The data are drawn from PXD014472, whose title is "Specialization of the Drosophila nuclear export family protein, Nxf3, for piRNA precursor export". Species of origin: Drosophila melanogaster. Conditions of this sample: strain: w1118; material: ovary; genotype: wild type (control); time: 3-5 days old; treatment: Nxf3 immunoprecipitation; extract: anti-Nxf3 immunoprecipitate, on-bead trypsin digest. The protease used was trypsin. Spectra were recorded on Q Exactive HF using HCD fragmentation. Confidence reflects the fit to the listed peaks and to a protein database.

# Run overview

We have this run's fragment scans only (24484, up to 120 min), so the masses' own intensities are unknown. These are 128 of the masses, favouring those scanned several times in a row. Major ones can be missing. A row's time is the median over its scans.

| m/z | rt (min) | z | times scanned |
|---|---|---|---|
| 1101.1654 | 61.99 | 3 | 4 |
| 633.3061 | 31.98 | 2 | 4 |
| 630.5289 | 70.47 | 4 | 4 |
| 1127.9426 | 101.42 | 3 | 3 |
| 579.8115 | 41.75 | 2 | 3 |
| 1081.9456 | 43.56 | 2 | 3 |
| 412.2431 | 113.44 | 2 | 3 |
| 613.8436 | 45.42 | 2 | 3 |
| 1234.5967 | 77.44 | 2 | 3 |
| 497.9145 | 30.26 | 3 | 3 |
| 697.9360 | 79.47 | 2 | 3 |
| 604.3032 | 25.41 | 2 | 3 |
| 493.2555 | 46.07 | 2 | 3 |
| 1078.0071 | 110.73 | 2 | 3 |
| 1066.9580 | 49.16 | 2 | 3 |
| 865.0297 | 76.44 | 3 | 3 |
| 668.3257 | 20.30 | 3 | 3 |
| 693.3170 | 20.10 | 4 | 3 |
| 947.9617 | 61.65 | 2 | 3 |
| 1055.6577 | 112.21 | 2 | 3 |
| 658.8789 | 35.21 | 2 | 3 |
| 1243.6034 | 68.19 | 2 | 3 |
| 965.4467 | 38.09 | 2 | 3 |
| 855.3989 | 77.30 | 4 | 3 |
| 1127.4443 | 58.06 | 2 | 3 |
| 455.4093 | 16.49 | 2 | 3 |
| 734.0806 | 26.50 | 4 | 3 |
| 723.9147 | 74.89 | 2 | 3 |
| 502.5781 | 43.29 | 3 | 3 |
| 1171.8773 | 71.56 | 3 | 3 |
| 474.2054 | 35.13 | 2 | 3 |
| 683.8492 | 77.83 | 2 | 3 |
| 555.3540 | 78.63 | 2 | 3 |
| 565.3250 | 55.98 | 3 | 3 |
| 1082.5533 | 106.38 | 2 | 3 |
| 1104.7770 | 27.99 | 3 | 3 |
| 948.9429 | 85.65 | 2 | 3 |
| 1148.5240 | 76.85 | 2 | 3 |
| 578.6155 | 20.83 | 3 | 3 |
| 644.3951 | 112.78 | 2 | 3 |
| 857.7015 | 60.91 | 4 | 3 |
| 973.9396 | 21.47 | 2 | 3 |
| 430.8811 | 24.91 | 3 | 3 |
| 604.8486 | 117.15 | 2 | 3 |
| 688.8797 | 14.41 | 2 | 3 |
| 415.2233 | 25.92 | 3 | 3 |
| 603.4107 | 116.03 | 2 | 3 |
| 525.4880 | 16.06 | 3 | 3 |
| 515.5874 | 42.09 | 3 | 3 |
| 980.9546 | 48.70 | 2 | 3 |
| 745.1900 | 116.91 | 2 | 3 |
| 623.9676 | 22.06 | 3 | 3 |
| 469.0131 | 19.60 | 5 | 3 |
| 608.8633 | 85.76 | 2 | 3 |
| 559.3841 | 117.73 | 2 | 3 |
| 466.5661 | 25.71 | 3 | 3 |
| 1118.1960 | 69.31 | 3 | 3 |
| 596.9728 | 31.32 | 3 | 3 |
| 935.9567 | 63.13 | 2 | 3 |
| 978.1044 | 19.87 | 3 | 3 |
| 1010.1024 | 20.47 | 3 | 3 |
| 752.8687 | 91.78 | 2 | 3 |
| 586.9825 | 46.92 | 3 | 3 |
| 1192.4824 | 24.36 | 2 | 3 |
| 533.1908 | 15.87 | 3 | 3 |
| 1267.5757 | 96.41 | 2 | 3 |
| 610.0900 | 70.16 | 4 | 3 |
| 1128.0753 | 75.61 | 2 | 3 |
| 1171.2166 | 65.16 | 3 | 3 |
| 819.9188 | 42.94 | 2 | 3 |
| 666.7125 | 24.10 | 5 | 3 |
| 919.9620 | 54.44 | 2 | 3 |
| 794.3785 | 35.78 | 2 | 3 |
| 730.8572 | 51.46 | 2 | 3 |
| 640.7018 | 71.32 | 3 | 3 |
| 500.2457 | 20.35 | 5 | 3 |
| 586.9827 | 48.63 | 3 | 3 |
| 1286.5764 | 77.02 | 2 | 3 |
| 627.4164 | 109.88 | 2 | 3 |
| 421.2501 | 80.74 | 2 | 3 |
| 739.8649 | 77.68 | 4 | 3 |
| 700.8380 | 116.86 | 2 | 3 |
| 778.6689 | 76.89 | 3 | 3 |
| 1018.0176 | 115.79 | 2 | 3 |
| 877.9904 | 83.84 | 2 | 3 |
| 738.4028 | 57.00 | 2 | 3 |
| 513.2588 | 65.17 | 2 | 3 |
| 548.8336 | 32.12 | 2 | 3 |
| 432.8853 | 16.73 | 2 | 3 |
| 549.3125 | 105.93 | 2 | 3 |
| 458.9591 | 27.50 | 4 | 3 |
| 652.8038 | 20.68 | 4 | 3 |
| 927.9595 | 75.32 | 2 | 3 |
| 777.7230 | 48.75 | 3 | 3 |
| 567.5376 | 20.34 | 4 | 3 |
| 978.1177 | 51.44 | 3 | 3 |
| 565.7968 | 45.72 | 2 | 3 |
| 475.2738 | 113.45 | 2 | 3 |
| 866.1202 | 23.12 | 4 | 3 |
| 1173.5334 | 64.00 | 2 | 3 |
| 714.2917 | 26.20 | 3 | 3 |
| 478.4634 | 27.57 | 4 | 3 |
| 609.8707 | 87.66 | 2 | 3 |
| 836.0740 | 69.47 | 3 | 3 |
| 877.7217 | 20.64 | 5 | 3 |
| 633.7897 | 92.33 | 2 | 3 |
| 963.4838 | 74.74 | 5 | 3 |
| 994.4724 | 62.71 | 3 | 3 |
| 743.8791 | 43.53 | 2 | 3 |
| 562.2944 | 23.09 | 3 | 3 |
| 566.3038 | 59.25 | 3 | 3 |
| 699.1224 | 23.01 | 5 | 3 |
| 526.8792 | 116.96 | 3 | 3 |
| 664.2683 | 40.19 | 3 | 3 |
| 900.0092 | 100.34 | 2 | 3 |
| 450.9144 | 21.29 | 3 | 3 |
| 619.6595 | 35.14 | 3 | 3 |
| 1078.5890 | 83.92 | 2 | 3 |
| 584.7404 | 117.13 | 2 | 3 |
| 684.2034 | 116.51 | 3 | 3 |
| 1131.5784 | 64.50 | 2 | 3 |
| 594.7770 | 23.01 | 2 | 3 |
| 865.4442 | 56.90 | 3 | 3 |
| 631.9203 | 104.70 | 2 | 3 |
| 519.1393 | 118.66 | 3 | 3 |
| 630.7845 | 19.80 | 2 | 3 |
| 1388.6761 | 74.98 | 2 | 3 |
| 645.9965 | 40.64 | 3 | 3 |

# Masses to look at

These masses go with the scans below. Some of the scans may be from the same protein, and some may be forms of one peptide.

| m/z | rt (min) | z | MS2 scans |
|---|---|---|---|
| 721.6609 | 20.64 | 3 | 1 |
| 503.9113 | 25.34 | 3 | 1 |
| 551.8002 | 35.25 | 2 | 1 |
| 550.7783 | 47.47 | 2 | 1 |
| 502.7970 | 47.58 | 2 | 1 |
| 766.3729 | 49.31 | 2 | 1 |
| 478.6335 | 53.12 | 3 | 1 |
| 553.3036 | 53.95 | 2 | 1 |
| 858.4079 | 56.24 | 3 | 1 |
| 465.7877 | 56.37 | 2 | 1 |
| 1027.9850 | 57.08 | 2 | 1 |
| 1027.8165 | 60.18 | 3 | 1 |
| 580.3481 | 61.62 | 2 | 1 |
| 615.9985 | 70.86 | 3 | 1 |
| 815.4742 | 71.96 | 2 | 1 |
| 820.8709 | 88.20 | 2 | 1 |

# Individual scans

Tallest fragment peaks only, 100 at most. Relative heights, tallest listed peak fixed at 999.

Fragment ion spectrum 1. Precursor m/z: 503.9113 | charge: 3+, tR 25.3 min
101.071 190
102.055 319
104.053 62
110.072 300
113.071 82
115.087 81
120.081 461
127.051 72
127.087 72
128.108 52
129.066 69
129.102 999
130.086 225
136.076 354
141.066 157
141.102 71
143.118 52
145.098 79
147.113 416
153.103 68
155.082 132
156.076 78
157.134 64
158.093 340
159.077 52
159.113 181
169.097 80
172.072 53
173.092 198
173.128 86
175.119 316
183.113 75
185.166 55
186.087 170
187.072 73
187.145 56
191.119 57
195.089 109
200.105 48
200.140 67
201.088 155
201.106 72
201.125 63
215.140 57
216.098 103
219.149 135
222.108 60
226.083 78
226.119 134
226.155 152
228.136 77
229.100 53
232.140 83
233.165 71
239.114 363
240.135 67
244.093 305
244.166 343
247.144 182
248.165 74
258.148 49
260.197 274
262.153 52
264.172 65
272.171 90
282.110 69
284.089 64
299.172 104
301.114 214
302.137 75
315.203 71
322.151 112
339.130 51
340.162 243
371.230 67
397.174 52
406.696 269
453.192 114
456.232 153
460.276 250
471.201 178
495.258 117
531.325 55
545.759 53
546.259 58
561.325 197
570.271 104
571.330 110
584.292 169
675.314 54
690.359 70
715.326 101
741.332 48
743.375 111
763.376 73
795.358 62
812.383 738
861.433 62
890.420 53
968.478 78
Fragment assignments:
- imm. Q, 101.071
- imm. E, 102.055
- imm. M, 104.053
- imm. H, 110.072
- a2, 158.093
- y1, 175.119
- b2, 186.087
- y3++, 200.105
- y2, 262.153
- b3, 299.172
- int(NEG), 301.114
- y7++, 406.696
- y4, 456.232
- y5, 584.292
- y6, 715.326
- y7-NH3, 795.358
- y7, 812.383
- y9, 968.478
Best hit: NALNEGVPMQGHSR
Match confidence: 99%
Also possible: none found
Source protein: Nuclear pore complex protein Nup205 (Nup205, Q8IQV9)

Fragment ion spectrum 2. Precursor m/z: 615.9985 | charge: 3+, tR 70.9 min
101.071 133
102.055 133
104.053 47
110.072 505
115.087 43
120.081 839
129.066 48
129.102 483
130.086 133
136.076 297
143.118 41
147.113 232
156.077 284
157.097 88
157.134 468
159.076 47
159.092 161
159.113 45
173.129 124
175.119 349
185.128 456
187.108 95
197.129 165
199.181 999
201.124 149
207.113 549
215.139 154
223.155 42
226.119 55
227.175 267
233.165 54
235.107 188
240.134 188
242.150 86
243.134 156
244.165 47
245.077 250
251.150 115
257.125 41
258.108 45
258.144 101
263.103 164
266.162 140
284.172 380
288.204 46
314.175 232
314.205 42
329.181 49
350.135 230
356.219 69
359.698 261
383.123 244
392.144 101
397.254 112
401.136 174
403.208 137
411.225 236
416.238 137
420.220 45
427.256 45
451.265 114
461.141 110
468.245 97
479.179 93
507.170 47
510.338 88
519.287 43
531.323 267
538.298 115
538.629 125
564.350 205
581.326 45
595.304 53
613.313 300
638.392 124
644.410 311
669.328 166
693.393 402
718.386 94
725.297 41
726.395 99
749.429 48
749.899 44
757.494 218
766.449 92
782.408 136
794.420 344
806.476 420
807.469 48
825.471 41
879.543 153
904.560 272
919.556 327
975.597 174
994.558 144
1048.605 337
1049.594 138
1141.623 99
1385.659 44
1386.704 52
Fragment assignments:
- imm. Q, 101.071
- imm. E, 102.055
- imm. H, 110.072
- imm. F, 120.081
- y1-H2O, 129.102
- y1-NH3, 130.086
- y1, 147.113
- a2, 199.181
- b2, 227.175
- y2-H2O, 266.162
- y2, 284.172
- b3, 314.205
- int(SFD), 350.135
- int(FDE), 392.144
- y3, 397.254
- int(SFDE), 479.179
- int(DEFD), 507.170
- y4, 510.338
- y5, 638.392
- y6-NH3, 749.429
- y6, 766.449
- y7, 879.543
- y8, 994.558
- y9, 1141.623
Best hit: LLSFDEFDLQQILHK
Match confidence: 99%
Also possible: none found
Source protein: 89B helicase (Hel89B, Q71V44)

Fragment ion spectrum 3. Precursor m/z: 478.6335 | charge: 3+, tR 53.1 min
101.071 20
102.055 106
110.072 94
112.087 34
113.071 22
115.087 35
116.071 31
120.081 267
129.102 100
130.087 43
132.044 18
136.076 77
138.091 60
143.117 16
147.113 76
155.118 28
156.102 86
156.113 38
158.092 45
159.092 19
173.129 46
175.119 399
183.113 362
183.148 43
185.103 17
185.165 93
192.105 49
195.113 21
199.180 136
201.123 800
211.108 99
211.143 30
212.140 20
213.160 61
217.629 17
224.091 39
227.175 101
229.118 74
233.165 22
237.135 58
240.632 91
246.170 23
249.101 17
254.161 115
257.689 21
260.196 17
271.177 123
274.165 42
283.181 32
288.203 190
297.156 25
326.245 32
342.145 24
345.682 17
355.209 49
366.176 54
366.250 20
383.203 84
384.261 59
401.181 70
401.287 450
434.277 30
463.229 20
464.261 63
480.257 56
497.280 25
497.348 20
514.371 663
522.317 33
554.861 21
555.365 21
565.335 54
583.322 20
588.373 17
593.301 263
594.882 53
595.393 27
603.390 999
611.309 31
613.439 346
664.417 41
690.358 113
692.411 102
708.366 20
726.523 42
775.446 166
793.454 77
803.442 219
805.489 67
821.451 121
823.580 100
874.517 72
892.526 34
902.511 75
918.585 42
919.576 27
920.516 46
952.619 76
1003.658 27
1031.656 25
Fragment assignments:
- a1, 102.055
- imm. R-NH3, 112.087
- y1-NH3, 158.092
- y1, 175.119
- int(PL-CO), 183.148
- int(LV-CO), 185.165
- int(IL-CO), 199.180
- a2, 201.123
- b2-H2O, 211.108
- int(PL), 211.143
- int(LV), 213.160
- int(IL), 227.175
- b2, 229.118
- int(PR), 254.161
- y4++, 257.689
- y2-NH3, 271.177
- y2, 288.203
- b5-H2O++, 297.156
- int(LVI), 326.245
- b6-H2O++, 345.682
- int(PRE), 383.203
- y3-NH3, 384.261
- y3, 401.287
- b4-H2O, 464.261
- int(PREP), 480.257
- y4-NH3, 497.348
- y4, 514.371
- y9++, 554.861
- y9++ isotope, 555.365
- b10-NH3++, 565.335
- a5, 583.322
- b5-H2O, 593.301
- y10-NH3++, 594.882
- y10++, 603.390
- b5, 611.309
- y5, 613.439
- b6-H2O, 690.358
- int(PREPLV), 692.411
- b6, 708.366
- y6, 726.523
- a7, 793.454
- b7-H2O, 803.442
- b7, 821.451
- y7, 823.580
- a8, 892.526
- b8-H2O, 902.511
- b8, 920.516
- y8, 952.619
Best hit: EVPREPLVILIR
Match confidence: 99%
Also possible: none found
Source protein: Pescadillo homolog (CG4364, Q9VL96)

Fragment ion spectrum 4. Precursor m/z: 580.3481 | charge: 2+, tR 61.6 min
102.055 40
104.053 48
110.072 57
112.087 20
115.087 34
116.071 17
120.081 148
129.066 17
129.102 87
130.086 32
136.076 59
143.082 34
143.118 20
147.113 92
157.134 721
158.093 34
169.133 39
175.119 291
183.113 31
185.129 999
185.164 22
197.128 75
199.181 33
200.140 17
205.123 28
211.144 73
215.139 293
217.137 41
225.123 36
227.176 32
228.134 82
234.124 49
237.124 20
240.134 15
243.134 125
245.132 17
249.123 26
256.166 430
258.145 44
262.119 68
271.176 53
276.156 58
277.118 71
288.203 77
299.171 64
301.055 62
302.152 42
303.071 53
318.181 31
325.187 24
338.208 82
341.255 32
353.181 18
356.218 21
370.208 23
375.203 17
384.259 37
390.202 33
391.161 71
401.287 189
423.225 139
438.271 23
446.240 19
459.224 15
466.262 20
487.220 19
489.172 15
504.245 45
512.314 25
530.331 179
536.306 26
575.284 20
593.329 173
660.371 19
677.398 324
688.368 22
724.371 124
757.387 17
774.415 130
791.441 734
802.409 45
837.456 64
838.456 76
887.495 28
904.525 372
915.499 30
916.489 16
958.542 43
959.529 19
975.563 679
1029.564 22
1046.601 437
Fragment assignments:
- imm. E, 102.055
- imm. R-NH3, 112.087
- int(AA-CO), 115.087
- imm. F, 120.081
- int(AA), 143.082
- a2, 157.134
- y1-NH3, 158.093
- y1, 175.119
- b2, 185.129
- int(LL-CO), 199.181
- int(LN-CO), 200.140
- int(EL-CO), 215.139
- int(EL-H2O), 225.123
- int(LL), 227.176
- int(LN), 228.134
- int(NF-CO), 234.124
- int(EL), 243.134
- int(FE-CO), 249.123
- b3, 256.166
- int(NF), 262.119
- y2-NH3, 271.176
- int(FE), 277.118
- y2, 288.203
- int(ALN), 299.171
- int(ELL-H2O), 338.208
- int(ELL), 356.218
- int(AALN), 370.208
- int(LNF), 375.203
- y3-NH3, 384.259
- int(FEL), 390.202
- int(NFE), 391.161
- y3, 401.287
- int(ALNF), 446.240
- b5-NH3, 466.262
- int(LNFE), 504.245
- y4-H2O, 512.314
- y4, 530.331
- y5-NH3, 660.371
- y5, 677.398
- y6-NH3, 774.415
- y6, 791.441
- y7-NH3, 887.495
- y7, 904.525
- y8-NH3, 958.542
- y8, 975.563
- y9-NH3, 1029.564
- y9, 1046.601
Best hit: IAALNFELLR
Match confidence: 99%
Also possible: none found
Source protein: Pescadillo homolog (CG4364, Q9VL96)

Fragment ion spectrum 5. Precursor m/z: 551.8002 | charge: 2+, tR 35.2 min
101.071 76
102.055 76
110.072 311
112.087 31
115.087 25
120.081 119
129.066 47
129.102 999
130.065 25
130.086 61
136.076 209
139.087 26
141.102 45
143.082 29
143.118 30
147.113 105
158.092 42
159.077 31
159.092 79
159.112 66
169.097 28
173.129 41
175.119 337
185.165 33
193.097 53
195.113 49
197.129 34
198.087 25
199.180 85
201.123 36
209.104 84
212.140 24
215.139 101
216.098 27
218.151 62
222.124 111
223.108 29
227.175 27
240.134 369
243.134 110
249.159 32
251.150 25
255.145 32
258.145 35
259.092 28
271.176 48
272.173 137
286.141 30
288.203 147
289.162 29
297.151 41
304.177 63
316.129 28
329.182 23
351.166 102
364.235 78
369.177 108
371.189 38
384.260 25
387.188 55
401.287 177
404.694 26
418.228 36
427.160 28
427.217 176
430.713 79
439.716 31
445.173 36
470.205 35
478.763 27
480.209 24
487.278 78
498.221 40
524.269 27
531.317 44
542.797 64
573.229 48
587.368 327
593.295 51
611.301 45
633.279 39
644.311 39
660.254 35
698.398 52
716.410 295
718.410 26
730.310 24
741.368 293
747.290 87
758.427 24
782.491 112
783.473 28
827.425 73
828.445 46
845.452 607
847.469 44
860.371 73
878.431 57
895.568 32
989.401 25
Fragment assignments:
- a1, 102.055
- imm. R-NH3, 112.087
- y1-NH3, 158.092
- imm. W, 159.092
- y1, 175.119
- b2-H2O, 240.134
- b2, 258.145
- y2-NH3, 271.176
- y2, 288.203
- b3-H2O, 369.177
- y3-NH3, 384.260
- b3, 387.188
- y3, 401.287
- int(EEW-H2O), 427.160
- int(EEW), 445.173
- y7-NH3++, 478.763
- y7++, 487.278
- b4-H2O, 498.221
- parent-H2O++, 542.797
- y4, 587.368
- y5-H2O, 698.398
- y5, 716.410
- y6, 845.452
Best hit: EKEEWLLR
Match confidence: 99%
Also possible: none found
Source protein: Pescadillo homolog (CG4364, Q9VL96)

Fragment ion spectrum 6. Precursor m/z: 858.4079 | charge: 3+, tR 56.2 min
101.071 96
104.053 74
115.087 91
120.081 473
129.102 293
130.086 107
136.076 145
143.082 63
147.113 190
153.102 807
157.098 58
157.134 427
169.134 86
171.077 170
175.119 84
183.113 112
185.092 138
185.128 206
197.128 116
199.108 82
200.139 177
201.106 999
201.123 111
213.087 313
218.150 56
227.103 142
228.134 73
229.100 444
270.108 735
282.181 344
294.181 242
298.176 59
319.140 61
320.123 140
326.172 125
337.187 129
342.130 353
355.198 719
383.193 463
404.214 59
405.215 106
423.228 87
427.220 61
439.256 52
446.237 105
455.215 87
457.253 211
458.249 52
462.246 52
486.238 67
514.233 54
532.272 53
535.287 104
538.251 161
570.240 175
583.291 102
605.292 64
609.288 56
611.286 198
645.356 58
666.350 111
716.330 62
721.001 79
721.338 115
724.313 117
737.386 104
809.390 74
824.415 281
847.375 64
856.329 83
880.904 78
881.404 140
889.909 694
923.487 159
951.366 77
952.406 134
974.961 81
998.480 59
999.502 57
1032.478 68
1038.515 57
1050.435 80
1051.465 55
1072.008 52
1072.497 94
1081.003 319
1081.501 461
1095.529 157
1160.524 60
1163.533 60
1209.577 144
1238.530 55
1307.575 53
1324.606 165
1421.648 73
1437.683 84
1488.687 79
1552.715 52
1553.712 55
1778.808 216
Fragment assignments:
- imm. M, 104.053
- imm. F, 120.081
- y1-H2O, 129.102
- y1-NH3, 130.086
- y1, 147.113
- a2, 157.134
- b2, 185.128
- int(PDG), 270.108
- b3, 282.181
- y2, 294.181
- int(PED), 342.130
- int(PDGL), 383.193
- y3-H2O, 405.215
- y3, 423.228
- int(LPED), 455.215
- y8++, 462.246
- y4, 538.251
- int(PEDID), 570.240
- y11++, 605.292
- int(PDGLPE), 609.288
- int(PMPDGL), 611.286
- y5, 666.350
- y6, 737.386
- y7, 824.415
- y16-H2O++, 880.904
- y16-NH3++, 881.404
- y16++, 889.909
- y8, 923.487
- y18++, 974.961
- y19++, 1032.478
- y9, 1038.515
- y20-H2O++, 1072.008
- y20-NH3++, 1072.497
- y20++, 1081.003
- y20++ isotope, 1081.501
- y10, 1095.529
- y11, 1209.577
- y12-NH3, 1307.575
- y12, 1324.606
- y13, 1437.683
- y14, 1552.715
- y14 isotope, 1553.712
- y16, 1778.808
Best hit: ALPMPDGLPEDIDNGDVSAKDEFK
Match confidence: 99%
Also possible: none found
Source protein: Eukaryotic translation elongation factor 2 (eEF2, P13060)

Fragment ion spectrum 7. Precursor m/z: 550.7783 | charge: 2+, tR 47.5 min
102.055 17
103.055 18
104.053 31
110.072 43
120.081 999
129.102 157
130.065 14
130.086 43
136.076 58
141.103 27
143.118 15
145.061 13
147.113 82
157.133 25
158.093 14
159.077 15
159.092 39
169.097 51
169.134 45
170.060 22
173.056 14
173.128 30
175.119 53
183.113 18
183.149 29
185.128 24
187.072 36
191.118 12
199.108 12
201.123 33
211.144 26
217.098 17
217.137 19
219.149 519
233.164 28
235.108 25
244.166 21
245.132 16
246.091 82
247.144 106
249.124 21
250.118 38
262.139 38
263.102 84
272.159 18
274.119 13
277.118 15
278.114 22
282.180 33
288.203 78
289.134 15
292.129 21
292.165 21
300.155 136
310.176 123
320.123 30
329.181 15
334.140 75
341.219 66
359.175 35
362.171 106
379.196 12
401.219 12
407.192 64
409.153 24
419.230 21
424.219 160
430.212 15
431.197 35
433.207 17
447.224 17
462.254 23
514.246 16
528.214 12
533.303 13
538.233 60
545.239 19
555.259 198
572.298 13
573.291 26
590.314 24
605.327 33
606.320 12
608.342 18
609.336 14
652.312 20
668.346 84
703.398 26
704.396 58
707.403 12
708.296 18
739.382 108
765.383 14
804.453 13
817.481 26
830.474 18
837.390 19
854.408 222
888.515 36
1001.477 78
Fragment assignments:
- imm. M, 104.053
- imm. F, 120.081
- y1-H2O, 129.102
- y1-NH3, 130.086
- imm. Y, 136.076
- y1, 147.113
- int(AI-CO), 157.133
- int(DA-CO), 159.077
- int(AI), 185.128
- int(DA), 187.072
- int(IM-CO), 217.137
- a2, 219.149
- int(FD-CO), 235.108
- int(IM), 245.132
- int(MN), 246.091
- b2, 247.144
- int(NY-CO), 250.118
- int(FD), 263.102
- int(NY), 278.114
- y2-H2O, 292.165
- int(DAI), 300.155
- y2, 310.176
- int(FDA), 334.140
- int(IMN), 359.175
- b3, 362.171
- y3-NH3, 407.192
- int(MNY), 409.153
- y3, 424.219
- int(AIMN), 430.212
- int(DAIM), 431.197
- b4, 433.207
- int(FDAI), 447.224
- y4-NH3, 538.233
- y4, 555.259
- y5, 668.346
- y6, 739.382
- y7, 854.408
- y8, 1001.477
Best hit: VFDAIMNYK
Match confidence: 99%
Also possible: none found
Source protein: Eukaryotic translation elongation factor 2 (eEF2, P13060)

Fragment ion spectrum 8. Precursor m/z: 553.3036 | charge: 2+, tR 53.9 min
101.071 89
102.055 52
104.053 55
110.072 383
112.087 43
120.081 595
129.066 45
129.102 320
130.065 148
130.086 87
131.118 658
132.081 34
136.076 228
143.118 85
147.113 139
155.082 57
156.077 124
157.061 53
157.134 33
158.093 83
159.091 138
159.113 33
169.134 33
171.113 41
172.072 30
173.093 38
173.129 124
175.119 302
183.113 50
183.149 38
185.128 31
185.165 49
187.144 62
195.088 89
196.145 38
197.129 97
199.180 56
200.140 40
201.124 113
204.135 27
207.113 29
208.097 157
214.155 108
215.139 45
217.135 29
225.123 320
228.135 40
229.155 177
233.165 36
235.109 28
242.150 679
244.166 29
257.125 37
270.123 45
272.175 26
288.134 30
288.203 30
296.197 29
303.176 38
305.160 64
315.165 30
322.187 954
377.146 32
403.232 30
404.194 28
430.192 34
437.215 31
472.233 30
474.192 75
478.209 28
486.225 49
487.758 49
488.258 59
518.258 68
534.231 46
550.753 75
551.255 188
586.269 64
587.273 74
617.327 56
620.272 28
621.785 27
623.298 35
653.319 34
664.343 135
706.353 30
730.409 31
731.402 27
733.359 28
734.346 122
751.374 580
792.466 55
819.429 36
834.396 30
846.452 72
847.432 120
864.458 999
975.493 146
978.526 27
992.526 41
Fragment assignments:
- imm. Q, 101.071
- imm. R-NH3, 112.087
- imm. F, 120.081
- y1-NH3, 158.093
- int(LS-CO), 173.129
- y1, 175.119
- int(LS-H2O), 183.113
- int(LN-CO), 200.140
- int(LS), 201.124
- a2, 214.155
- b2-NH3, 225.123
- int(LN), 228.135
- b2, 242.150
- y2-NH3, 305.160
- int(SLN), 315.165
- y2, 322.187
- int(NDF), 377.146
- int(SLND), 430.192
- y3, 437.215
- y8-H2O++, 487.758
- y8-H2O++ isotope, 488.258
- y4-NH3, 534.231
- y4, 551.255
- y5, 664.343
- y6-H2O, 733.359
- y6-NH3, 734.346
- y6, 751.374
- y7-H2O, 846.452
- y7-NH3, 847.432
- y7, 864.458
- y8-NH3, 975.493
Best hit: LQLSLNDFR
Match confidence: 99%
Also possible: none found
Source protein: Pescadillo homolog (CG4364, Q9VL96)

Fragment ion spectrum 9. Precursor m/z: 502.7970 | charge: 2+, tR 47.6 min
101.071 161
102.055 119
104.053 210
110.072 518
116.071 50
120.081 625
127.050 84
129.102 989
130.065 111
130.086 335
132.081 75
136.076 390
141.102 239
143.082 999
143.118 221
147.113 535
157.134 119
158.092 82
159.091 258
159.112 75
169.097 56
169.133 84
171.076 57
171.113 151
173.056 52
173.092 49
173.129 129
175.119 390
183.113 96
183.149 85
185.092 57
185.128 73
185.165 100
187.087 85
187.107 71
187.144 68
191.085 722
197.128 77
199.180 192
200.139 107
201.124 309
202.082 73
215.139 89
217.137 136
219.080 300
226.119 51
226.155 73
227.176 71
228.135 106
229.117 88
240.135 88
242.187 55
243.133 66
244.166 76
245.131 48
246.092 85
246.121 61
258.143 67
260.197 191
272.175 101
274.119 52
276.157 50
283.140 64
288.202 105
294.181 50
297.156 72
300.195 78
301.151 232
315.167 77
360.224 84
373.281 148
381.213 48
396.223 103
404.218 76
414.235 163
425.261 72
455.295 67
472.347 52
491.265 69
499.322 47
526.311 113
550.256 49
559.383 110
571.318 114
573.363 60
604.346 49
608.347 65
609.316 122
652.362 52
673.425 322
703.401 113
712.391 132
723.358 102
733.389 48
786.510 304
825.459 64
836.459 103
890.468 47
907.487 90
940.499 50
Fragment assignments:
- imm. M, 104.053
- y1-H2O, 129.102
- y1-NH3, 130.086
- y1, 147.113
- a2, 191.085
- b2, 219.080
- y2-H2O, 242.187
- y2, 260.197
- int(NSV-H2O), 283.140
- int(INS-H2O), 297.156
- int(SVL), 300.195
- int(NSV), 301.151
- int(INS), 315.167
- y3, 373.281
- int(INSV), 414.235
- y4, 472.347
- y5, 559.383
- y6, 673.425
- y7, 786.510
Best hit: SMINSVLLK
Match confidence: 99%
Also possible: none found
Source protein: Nuclear pore complex protein Nup205 (Nup205, Q8IQV9)

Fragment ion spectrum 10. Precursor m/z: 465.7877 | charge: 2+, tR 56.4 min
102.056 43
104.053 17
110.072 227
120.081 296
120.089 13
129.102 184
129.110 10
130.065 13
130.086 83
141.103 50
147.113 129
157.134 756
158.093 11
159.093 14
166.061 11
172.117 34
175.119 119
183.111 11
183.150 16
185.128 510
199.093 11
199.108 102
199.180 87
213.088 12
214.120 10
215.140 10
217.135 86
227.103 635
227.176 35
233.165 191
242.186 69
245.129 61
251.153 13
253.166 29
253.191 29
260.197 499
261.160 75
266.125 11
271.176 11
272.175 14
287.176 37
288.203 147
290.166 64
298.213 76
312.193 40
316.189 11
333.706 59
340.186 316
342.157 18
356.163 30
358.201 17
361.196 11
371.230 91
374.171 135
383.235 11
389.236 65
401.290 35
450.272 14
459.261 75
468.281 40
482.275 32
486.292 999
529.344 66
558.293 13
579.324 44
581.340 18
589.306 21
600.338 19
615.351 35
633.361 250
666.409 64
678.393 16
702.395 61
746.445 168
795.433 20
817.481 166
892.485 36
Fragment assignments:
- imm. E, 102.056
- imm. F, 120.081
- y1-H2O, 129.102
- y1-NH3, 130.086
- y1, 147.113
- a2, 157.134
- b2, 185.128
- int(PE-CO), 199.108
- int(FP-CO), 217.135
- int(PE), 227.103
- int(LF-CO), 233.165
- y2-H2O, 242.186
- int(FP), 245.129
- y2, 260.197
- int(LF), 261.160
- b3, 298.213
- int(PEI), 340.186
- int(FPE-H2O), 356.163
- y3-H2O, 371.230
- int(FPE), 374.171
- y3, 389.236
- y4-H2O, 468.281
- y4, 486.292
- y5-H2O, 615.351
- y5, 633.361
- y6, 746.445
- y7, 817.481
Best hit: LALFPEIK
Match confidence: 99%
Also possible: none found
Source protein: Pescadillo homolog (CG4364, Q9VL96)

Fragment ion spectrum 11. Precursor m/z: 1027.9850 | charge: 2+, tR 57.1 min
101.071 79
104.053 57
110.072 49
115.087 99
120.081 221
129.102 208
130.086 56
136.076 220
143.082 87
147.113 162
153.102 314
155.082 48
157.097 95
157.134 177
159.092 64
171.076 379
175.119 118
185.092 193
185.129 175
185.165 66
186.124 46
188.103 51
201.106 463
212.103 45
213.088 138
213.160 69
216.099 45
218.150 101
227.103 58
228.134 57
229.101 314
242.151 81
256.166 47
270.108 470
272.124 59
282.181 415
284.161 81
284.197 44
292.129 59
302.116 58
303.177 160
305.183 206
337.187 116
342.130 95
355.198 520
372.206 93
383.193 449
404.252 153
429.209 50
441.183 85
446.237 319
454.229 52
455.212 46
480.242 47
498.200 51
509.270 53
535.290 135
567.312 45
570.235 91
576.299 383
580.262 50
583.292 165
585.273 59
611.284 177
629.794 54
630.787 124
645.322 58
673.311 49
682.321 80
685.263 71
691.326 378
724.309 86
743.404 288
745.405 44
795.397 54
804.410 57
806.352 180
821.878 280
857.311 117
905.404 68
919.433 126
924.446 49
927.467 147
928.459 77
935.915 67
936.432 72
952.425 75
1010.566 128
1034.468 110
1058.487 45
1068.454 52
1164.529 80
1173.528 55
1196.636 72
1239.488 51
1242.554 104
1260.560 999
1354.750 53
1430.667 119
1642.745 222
Compared with scan 6, this peptide measures about 518.25 Da lighter. The peaks in common include that scan's b2, b3 and y1. Shifted by that mass: that scan's y11 to 691.326 (y7 here), y12 to 806.352 (y8 here), y13 to 919.433 (y9 here), y14 to 1034.468 (y10 here), y16 to 1260.560 (y12 here).
Fragment assignments:
- imm. M, 104.053
- y1-H2O, 129.102
- y1-NH3, 130.086
- y1, 147.113
- a2, 157.134
- b2, 185.129
- y2, 218.150
- int(PDG), 270.108
- int(GDV), 272.124
- b3, 282.181
- y3, 305.183
- int(PED), 342.130
- int(PDGL), 383.193
- y4, 404.252
- int(PMPD), 441.183
- int(LPED), 455.212
- int(PDGLP), 480.242
- int(PMPDG), 498.200
- y6, 576.299
- int(PMPDGL), 611.284
- y12++, 630.787
- y7-H2O, 673.311
- b7, 682.321
- y7, 691.326
- y8, 806.352
- y16++, 821.878
- y9, 919.433
- y18++, 935.915
- y10, 1034.468
- y12-H2O, 1242.554
- y12, 1260.560
- y14, 1430.667
- y16, 1642.745
Best hit: ALPMPDGLPEDIDN[Deamidated]GDVSAK
Match confidence: 99%
Also possible: none found
Source protein: Eukaryotic translation elongation factor 2 (eEF2, P13060)

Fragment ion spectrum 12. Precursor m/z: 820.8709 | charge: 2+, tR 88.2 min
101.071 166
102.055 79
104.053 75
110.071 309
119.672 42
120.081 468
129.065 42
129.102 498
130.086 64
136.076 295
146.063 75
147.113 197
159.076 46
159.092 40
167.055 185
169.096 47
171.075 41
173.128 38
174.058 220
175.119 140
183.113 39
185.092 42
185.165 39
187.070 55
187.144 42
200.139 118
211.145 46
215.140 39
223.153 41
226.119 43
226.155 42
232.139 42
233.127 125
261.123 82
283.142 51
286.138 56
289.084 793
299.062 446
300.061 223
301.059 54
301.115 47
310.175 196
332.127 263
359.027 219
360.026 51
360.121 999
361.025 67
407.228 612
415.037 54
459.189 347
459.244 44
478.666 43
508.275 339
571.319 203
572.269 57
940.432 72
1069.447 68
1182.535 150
Fragment assignments:
- imm. E, 102.055
- imm. M, 104.053
- y1-H2O, 129.102
- y1-NH3, 130.086
- imm. Y, 136.076
- a1, 146.063
- y1, 147.113
- int(DA-CO), 159.076
- imm. W, 159.092
- b1, 174.058
- int(DA), 187.070
- int(PY-CO), 233.127
- int(PY), 261.123
- int(DAV), 286.138
- b2, 289.084
- y2, 310.175
- a3, 332.127
- b3, 360.121
- y3, 407.228
- b4, 459.189
- y4, 508.275
- b5, 572.269
Best hit: [Acetyl]-MDAVIEDMWTPYK
Match confidence: 99%
Also possible: none found
Source protein: a variant or close relative of Nuclear pore complex protein Nup205 (Nup205, Q8IQV9)

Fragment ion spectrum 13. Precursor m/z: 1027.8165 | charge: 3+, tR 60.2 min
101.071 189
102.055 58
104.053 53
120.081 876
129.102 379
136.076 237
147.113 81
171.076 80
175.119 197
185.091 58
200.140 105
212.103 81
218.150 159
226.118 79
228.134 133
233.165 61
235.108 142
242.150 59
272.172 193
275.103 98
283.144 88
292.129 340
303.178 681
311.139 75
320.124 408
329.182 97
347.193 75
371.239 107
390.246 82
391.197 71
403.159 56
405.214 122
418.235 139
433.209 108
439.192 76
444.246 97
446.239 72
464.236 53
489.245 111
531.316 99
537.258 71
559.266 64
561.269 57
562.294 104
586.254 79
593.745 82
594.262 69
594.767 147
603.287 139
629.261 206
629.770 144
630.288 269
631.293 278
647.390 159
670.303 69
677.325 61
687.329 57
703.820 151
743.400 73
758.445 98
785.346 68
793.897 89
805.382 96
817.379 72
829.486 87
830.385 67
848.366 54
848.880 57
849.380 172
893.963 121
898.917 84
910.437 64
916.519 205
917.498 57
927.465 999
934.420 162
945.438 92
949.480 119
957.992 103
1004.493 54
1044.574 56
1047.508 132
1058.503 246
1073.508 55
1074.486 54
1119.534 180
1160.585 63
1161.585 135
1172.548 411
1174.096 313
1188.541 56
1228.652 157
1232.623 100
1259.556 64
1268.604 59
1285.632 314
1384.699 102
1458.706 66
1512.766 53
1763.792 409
Fragment assignments:
- imm. Q, 101.071
- imm. E, 102.055
- imm. M, 104.053
- y1, 175.119
- y3, 390.246
- b4, 444.246
- y5, 562.294
- b10-NH3++, 593.745
- y6, 677.325
- y7, 805.382
- y8, 934.420
- y9, 1047.508
- y10, 1160.585
- y10 isotope, 1161.585
- b21++, 1259.556
Best hit: TDKVQEDEEELDIDMELLEQDGDSKR isolated at M+2
Match confidence: 90%
Also possible: none found
Source protein: Pescadillo homolog (CG4364, Q9VL96)

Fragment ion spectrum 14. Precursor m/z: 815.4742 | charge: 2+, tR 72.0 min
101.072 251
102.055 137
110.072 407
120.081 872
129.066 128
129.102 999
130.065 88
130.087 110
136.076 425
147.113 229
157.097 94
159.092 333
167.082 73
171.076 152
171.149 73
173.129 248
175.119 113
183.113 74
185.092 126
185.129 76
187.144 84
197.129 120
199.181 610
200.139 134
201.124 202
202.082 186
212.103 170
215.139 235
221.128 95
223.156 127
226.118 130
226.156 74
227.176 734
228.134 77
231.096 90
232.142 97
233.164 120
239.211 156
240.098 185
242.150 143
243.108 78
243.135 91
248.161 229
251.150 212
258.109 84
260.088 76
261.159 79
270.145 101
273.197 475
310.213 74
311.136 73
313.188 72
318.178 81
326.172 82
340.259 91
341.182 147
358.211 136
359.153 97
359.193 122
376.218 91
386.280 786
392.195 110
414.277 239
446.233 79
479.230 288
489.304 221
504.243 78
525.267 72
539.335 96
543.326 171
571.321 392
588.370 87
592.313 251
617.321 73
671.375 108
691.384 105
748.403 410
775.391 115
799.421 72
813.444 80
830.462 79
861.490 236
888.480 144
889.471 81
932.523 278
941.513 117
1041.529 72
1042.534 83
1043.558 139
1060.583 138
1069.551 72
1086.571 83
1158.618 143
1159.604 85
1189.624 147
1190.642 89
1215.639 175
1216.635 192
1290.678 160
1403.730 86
Fragment assignments:
- imm. Q, 101.072
- imm. E, 102.055
- y1-H2O, 129.102
- y1-NH3, 130.087
- y1, 147.113
- a2, 199.181
- b2, 227.176
- int(ALG), 242.150
- int(QAL), 313.188
- b3, 340.259
- y3, 392.195
- y4, 479.230
- y5, 592.313
- y6, 691.384
- y7, 748.403
- y8, 861.490
- y9, 932.523
- y10-NH3, 1043.558
- y10, 1060.583
- y11, 1189.624
- y12, 1290.678
Best hit: LLLTEQALGVLSNMK
Match confidence: 90%
Also possible: none found
Source protein: Nuclear pore complex protein Nup205 (Nup205, Q8IQV9)

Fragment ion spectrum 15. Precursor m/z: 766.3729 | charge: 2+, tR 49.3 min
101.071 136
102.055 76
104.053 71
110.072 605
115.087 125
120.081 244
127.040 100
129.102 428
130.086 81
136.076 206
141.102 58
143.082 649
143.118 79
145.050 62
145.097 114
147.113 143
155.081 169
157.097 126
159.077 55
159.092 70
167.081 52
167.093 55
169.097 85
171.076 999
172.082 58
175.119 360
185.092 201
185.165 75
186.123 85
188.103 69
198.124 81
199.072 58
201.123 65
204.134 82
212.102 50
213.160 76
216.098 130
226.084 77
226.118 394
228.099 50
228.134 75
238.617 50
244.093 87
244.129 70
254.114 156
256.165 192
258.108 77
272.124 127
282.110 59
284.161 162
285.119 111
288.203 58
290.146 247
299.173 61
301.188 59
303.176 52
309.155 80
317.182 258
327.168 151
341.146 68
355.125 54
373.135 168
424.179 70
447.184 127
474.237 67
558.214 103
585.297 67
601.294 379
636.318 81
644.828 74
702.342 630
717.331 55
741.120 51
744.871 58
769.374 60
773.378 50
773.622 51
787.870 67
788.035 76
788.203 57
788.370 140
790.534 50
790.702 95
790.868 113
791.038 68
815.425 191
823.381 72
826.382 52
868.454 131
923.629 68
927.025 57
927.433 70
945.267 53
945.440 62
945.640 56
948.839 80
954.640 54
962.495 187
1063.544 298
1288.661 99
Fragment assignments:
- imm. Q, 101.071
- imm. E, 102.055
- imm. F, 120.081
- y1, 175.119
- a2, 216.098
- b2-H2O, 226.084
- b2, 244.093
- y2, 290.146
- int(PQT-H2O), 309.155
- int(PQT), 327.168
- b3, 341.146
- int(PQTF), 474.237
- y11-NH3++, 636.318
- y11++, 644.828
- y6, 702.342
- y7, 815.425
- y8, 962.495
- y9, 1063.544
- y11, 1288.661
Best hit: NEPQTFLPSIDDR
Match confidence: 99%
Also possible: none found
Source protein: Nuclear pore complex protein Nup205 (Nup205, Q8IQV9)

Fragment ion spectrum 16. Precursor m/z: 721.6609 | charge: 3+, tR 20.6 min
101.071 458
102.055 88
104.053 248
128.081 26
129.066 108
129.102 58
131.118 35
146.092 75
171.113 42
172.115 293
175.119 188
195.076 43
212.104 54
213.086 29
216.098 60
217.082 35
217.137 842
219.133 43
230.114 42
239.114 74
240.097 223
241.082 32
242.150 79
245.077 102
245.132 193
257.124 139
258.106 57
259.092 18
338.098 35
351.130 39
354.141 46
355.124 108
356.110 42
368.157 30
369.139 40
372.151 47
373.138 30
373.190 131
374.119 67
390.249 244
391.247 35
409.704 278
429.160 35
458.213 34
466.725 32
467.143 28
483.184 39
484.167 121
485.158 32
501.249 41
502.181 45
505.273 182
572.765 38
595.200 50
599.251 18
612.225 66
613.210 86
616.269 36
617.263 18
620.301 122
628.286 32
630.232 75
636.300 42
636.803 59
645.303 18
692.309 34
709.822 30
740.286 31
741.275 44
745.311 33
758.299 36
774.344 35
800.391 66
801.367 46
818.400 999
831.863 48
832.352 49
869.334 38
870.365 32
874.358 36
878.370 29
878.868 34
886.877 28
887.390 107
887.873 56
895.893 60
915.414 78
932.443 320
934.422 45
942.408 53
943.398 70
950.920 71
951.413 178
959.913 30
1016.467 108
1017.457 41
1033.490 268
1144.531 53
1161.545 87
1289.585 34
Fragment assignments:
- imm. Q, 101.071
- imm. E, 102.055
- imm. M, 104.053
- y1, 175.119
- int(NP), 212.104
- int(TN), 216.098
- int(TD), 217.082
- a2, 217.137
- int(QT), 230.114
- int(EQ-H2O), 240.097
- int(EE-H2O), 241.082
- int(LQ), 242.150
- int(DE), 245.077
- b2, 245.132
- int(QQ), 257.124
- int(EQ), 258.106
- int(EE), 259.092
- int(QDE-H2O), 355.124
- int(DEE-H2O), 356.110
- int(QQD), 372.151
- int(QDE), 373.138
- b3, 373.190
- int(DEE), 374.119
- y3, 390.249
- y7++, 409.704
- int(PTDD), 429.160
- y8-NH3++, 458.213
- y8++, 466.725
- b4, 501.249
- int(QDEE), 502.181
- y4, 505.273
- y10-NH3++, 572.765
- b5-NH3, 599.251
- b5, 616.269
- y5, 620.301
- y11-H2O++, 636.300
- y11-H2O++ isotope, 636.803
- y11++, 645.303
- y12++, 709.822
- b6, 745.311
- y13++, 774.344
- y7-H2O, 800.391
- y7-NH3, 801.367
- y7, 818.400
- y14++, 831.863
- b7, 874.358
- y15++, 895.893
- y8-NH3, 915.414
- y8, 932.443
- y16-H2O++, 950.920
- y16-NH3++, 951.413
- y16++, 959.913
- y17++, 1016.467
- y9, 1033.490
- y10-NH3, 1144.531
- y10, 1161.545
Best hit: MLQQDEEQQTNPTDDSKR
Match confidence: 99%
Also possible: none found
Source protein: Nuclear pore complex protein Nup205 (Nup205, Q8IQV9)

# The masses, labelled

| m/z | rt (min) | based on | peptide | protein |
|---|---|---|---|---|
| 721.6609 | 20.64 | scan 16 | MLQQDEEQQTNPTDDSKR | Nup205 |
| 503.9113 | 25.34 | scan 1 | NALNEGVPMQGHSR | Nup205 |
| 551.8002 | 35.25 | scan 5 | EKEEWLLR | CG4364 |
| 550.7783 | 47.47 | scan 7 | VFDAIMNYK | eEF2 |
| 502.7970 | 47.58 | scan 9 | SMINSVLLK | Nup205 |
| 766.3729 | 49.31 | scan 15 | NEPQTFLPSIDDR | Nup205 |
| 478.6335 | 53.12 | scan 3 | EVPREPLVILIR | CG4364 |
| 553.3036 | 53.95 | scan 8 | LQLSLNDFR | CG4364 |
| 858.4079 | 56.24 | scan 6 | ALPMPDGLPEDIDNGDVSAKDEFK | eEF2 |
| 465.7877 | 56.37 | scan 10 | LALFPEIK | CG4364 |
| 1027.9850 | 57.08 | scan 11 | ALPMPDGLPEDIDN[Deamidated]GDVSAK | eEF2 |
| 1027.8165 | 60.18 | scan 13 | TDKVQEDEEELDIDMELLEQDGDSKR isolated at M+2 | CG4364 |
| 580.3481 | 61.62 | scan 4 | IAALNFELLR | CG4364 |
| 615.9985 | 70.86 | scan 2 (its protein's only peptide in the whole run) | LLSFDEFDLQQILHK | Hel89B (rests on one peptide) |
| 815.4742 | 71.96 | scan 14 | LLLTEQALGVLSNMK | Nup205 |
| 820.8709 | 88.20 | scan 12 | [Acetyl]-MDAVIEDMWTPYK | a variant or close relative of Nup205 |

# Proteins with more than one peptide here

- Scans 1, 9, 12, 14, 15 and 16: 6 peptides of Nuclear pore complex protein Nup205 (Nup205, Q8IQV9) or of its close relatives.
- Scans 3, 4, 5, 8, 10 and 13: 6 peptides of Pescadillo homolog (CG4364, Q9VL96). These scans cover residues 25-33, 106-113, 273-308, 336-347 and 583-590 of its 627 residues.
- Scans 6, 7 and 11: 3 peptides of Eukaryotic translation elongation factor 2 (eEF2, P13060). These scans cover residues 286-294 and 592-615 of its 844 residues.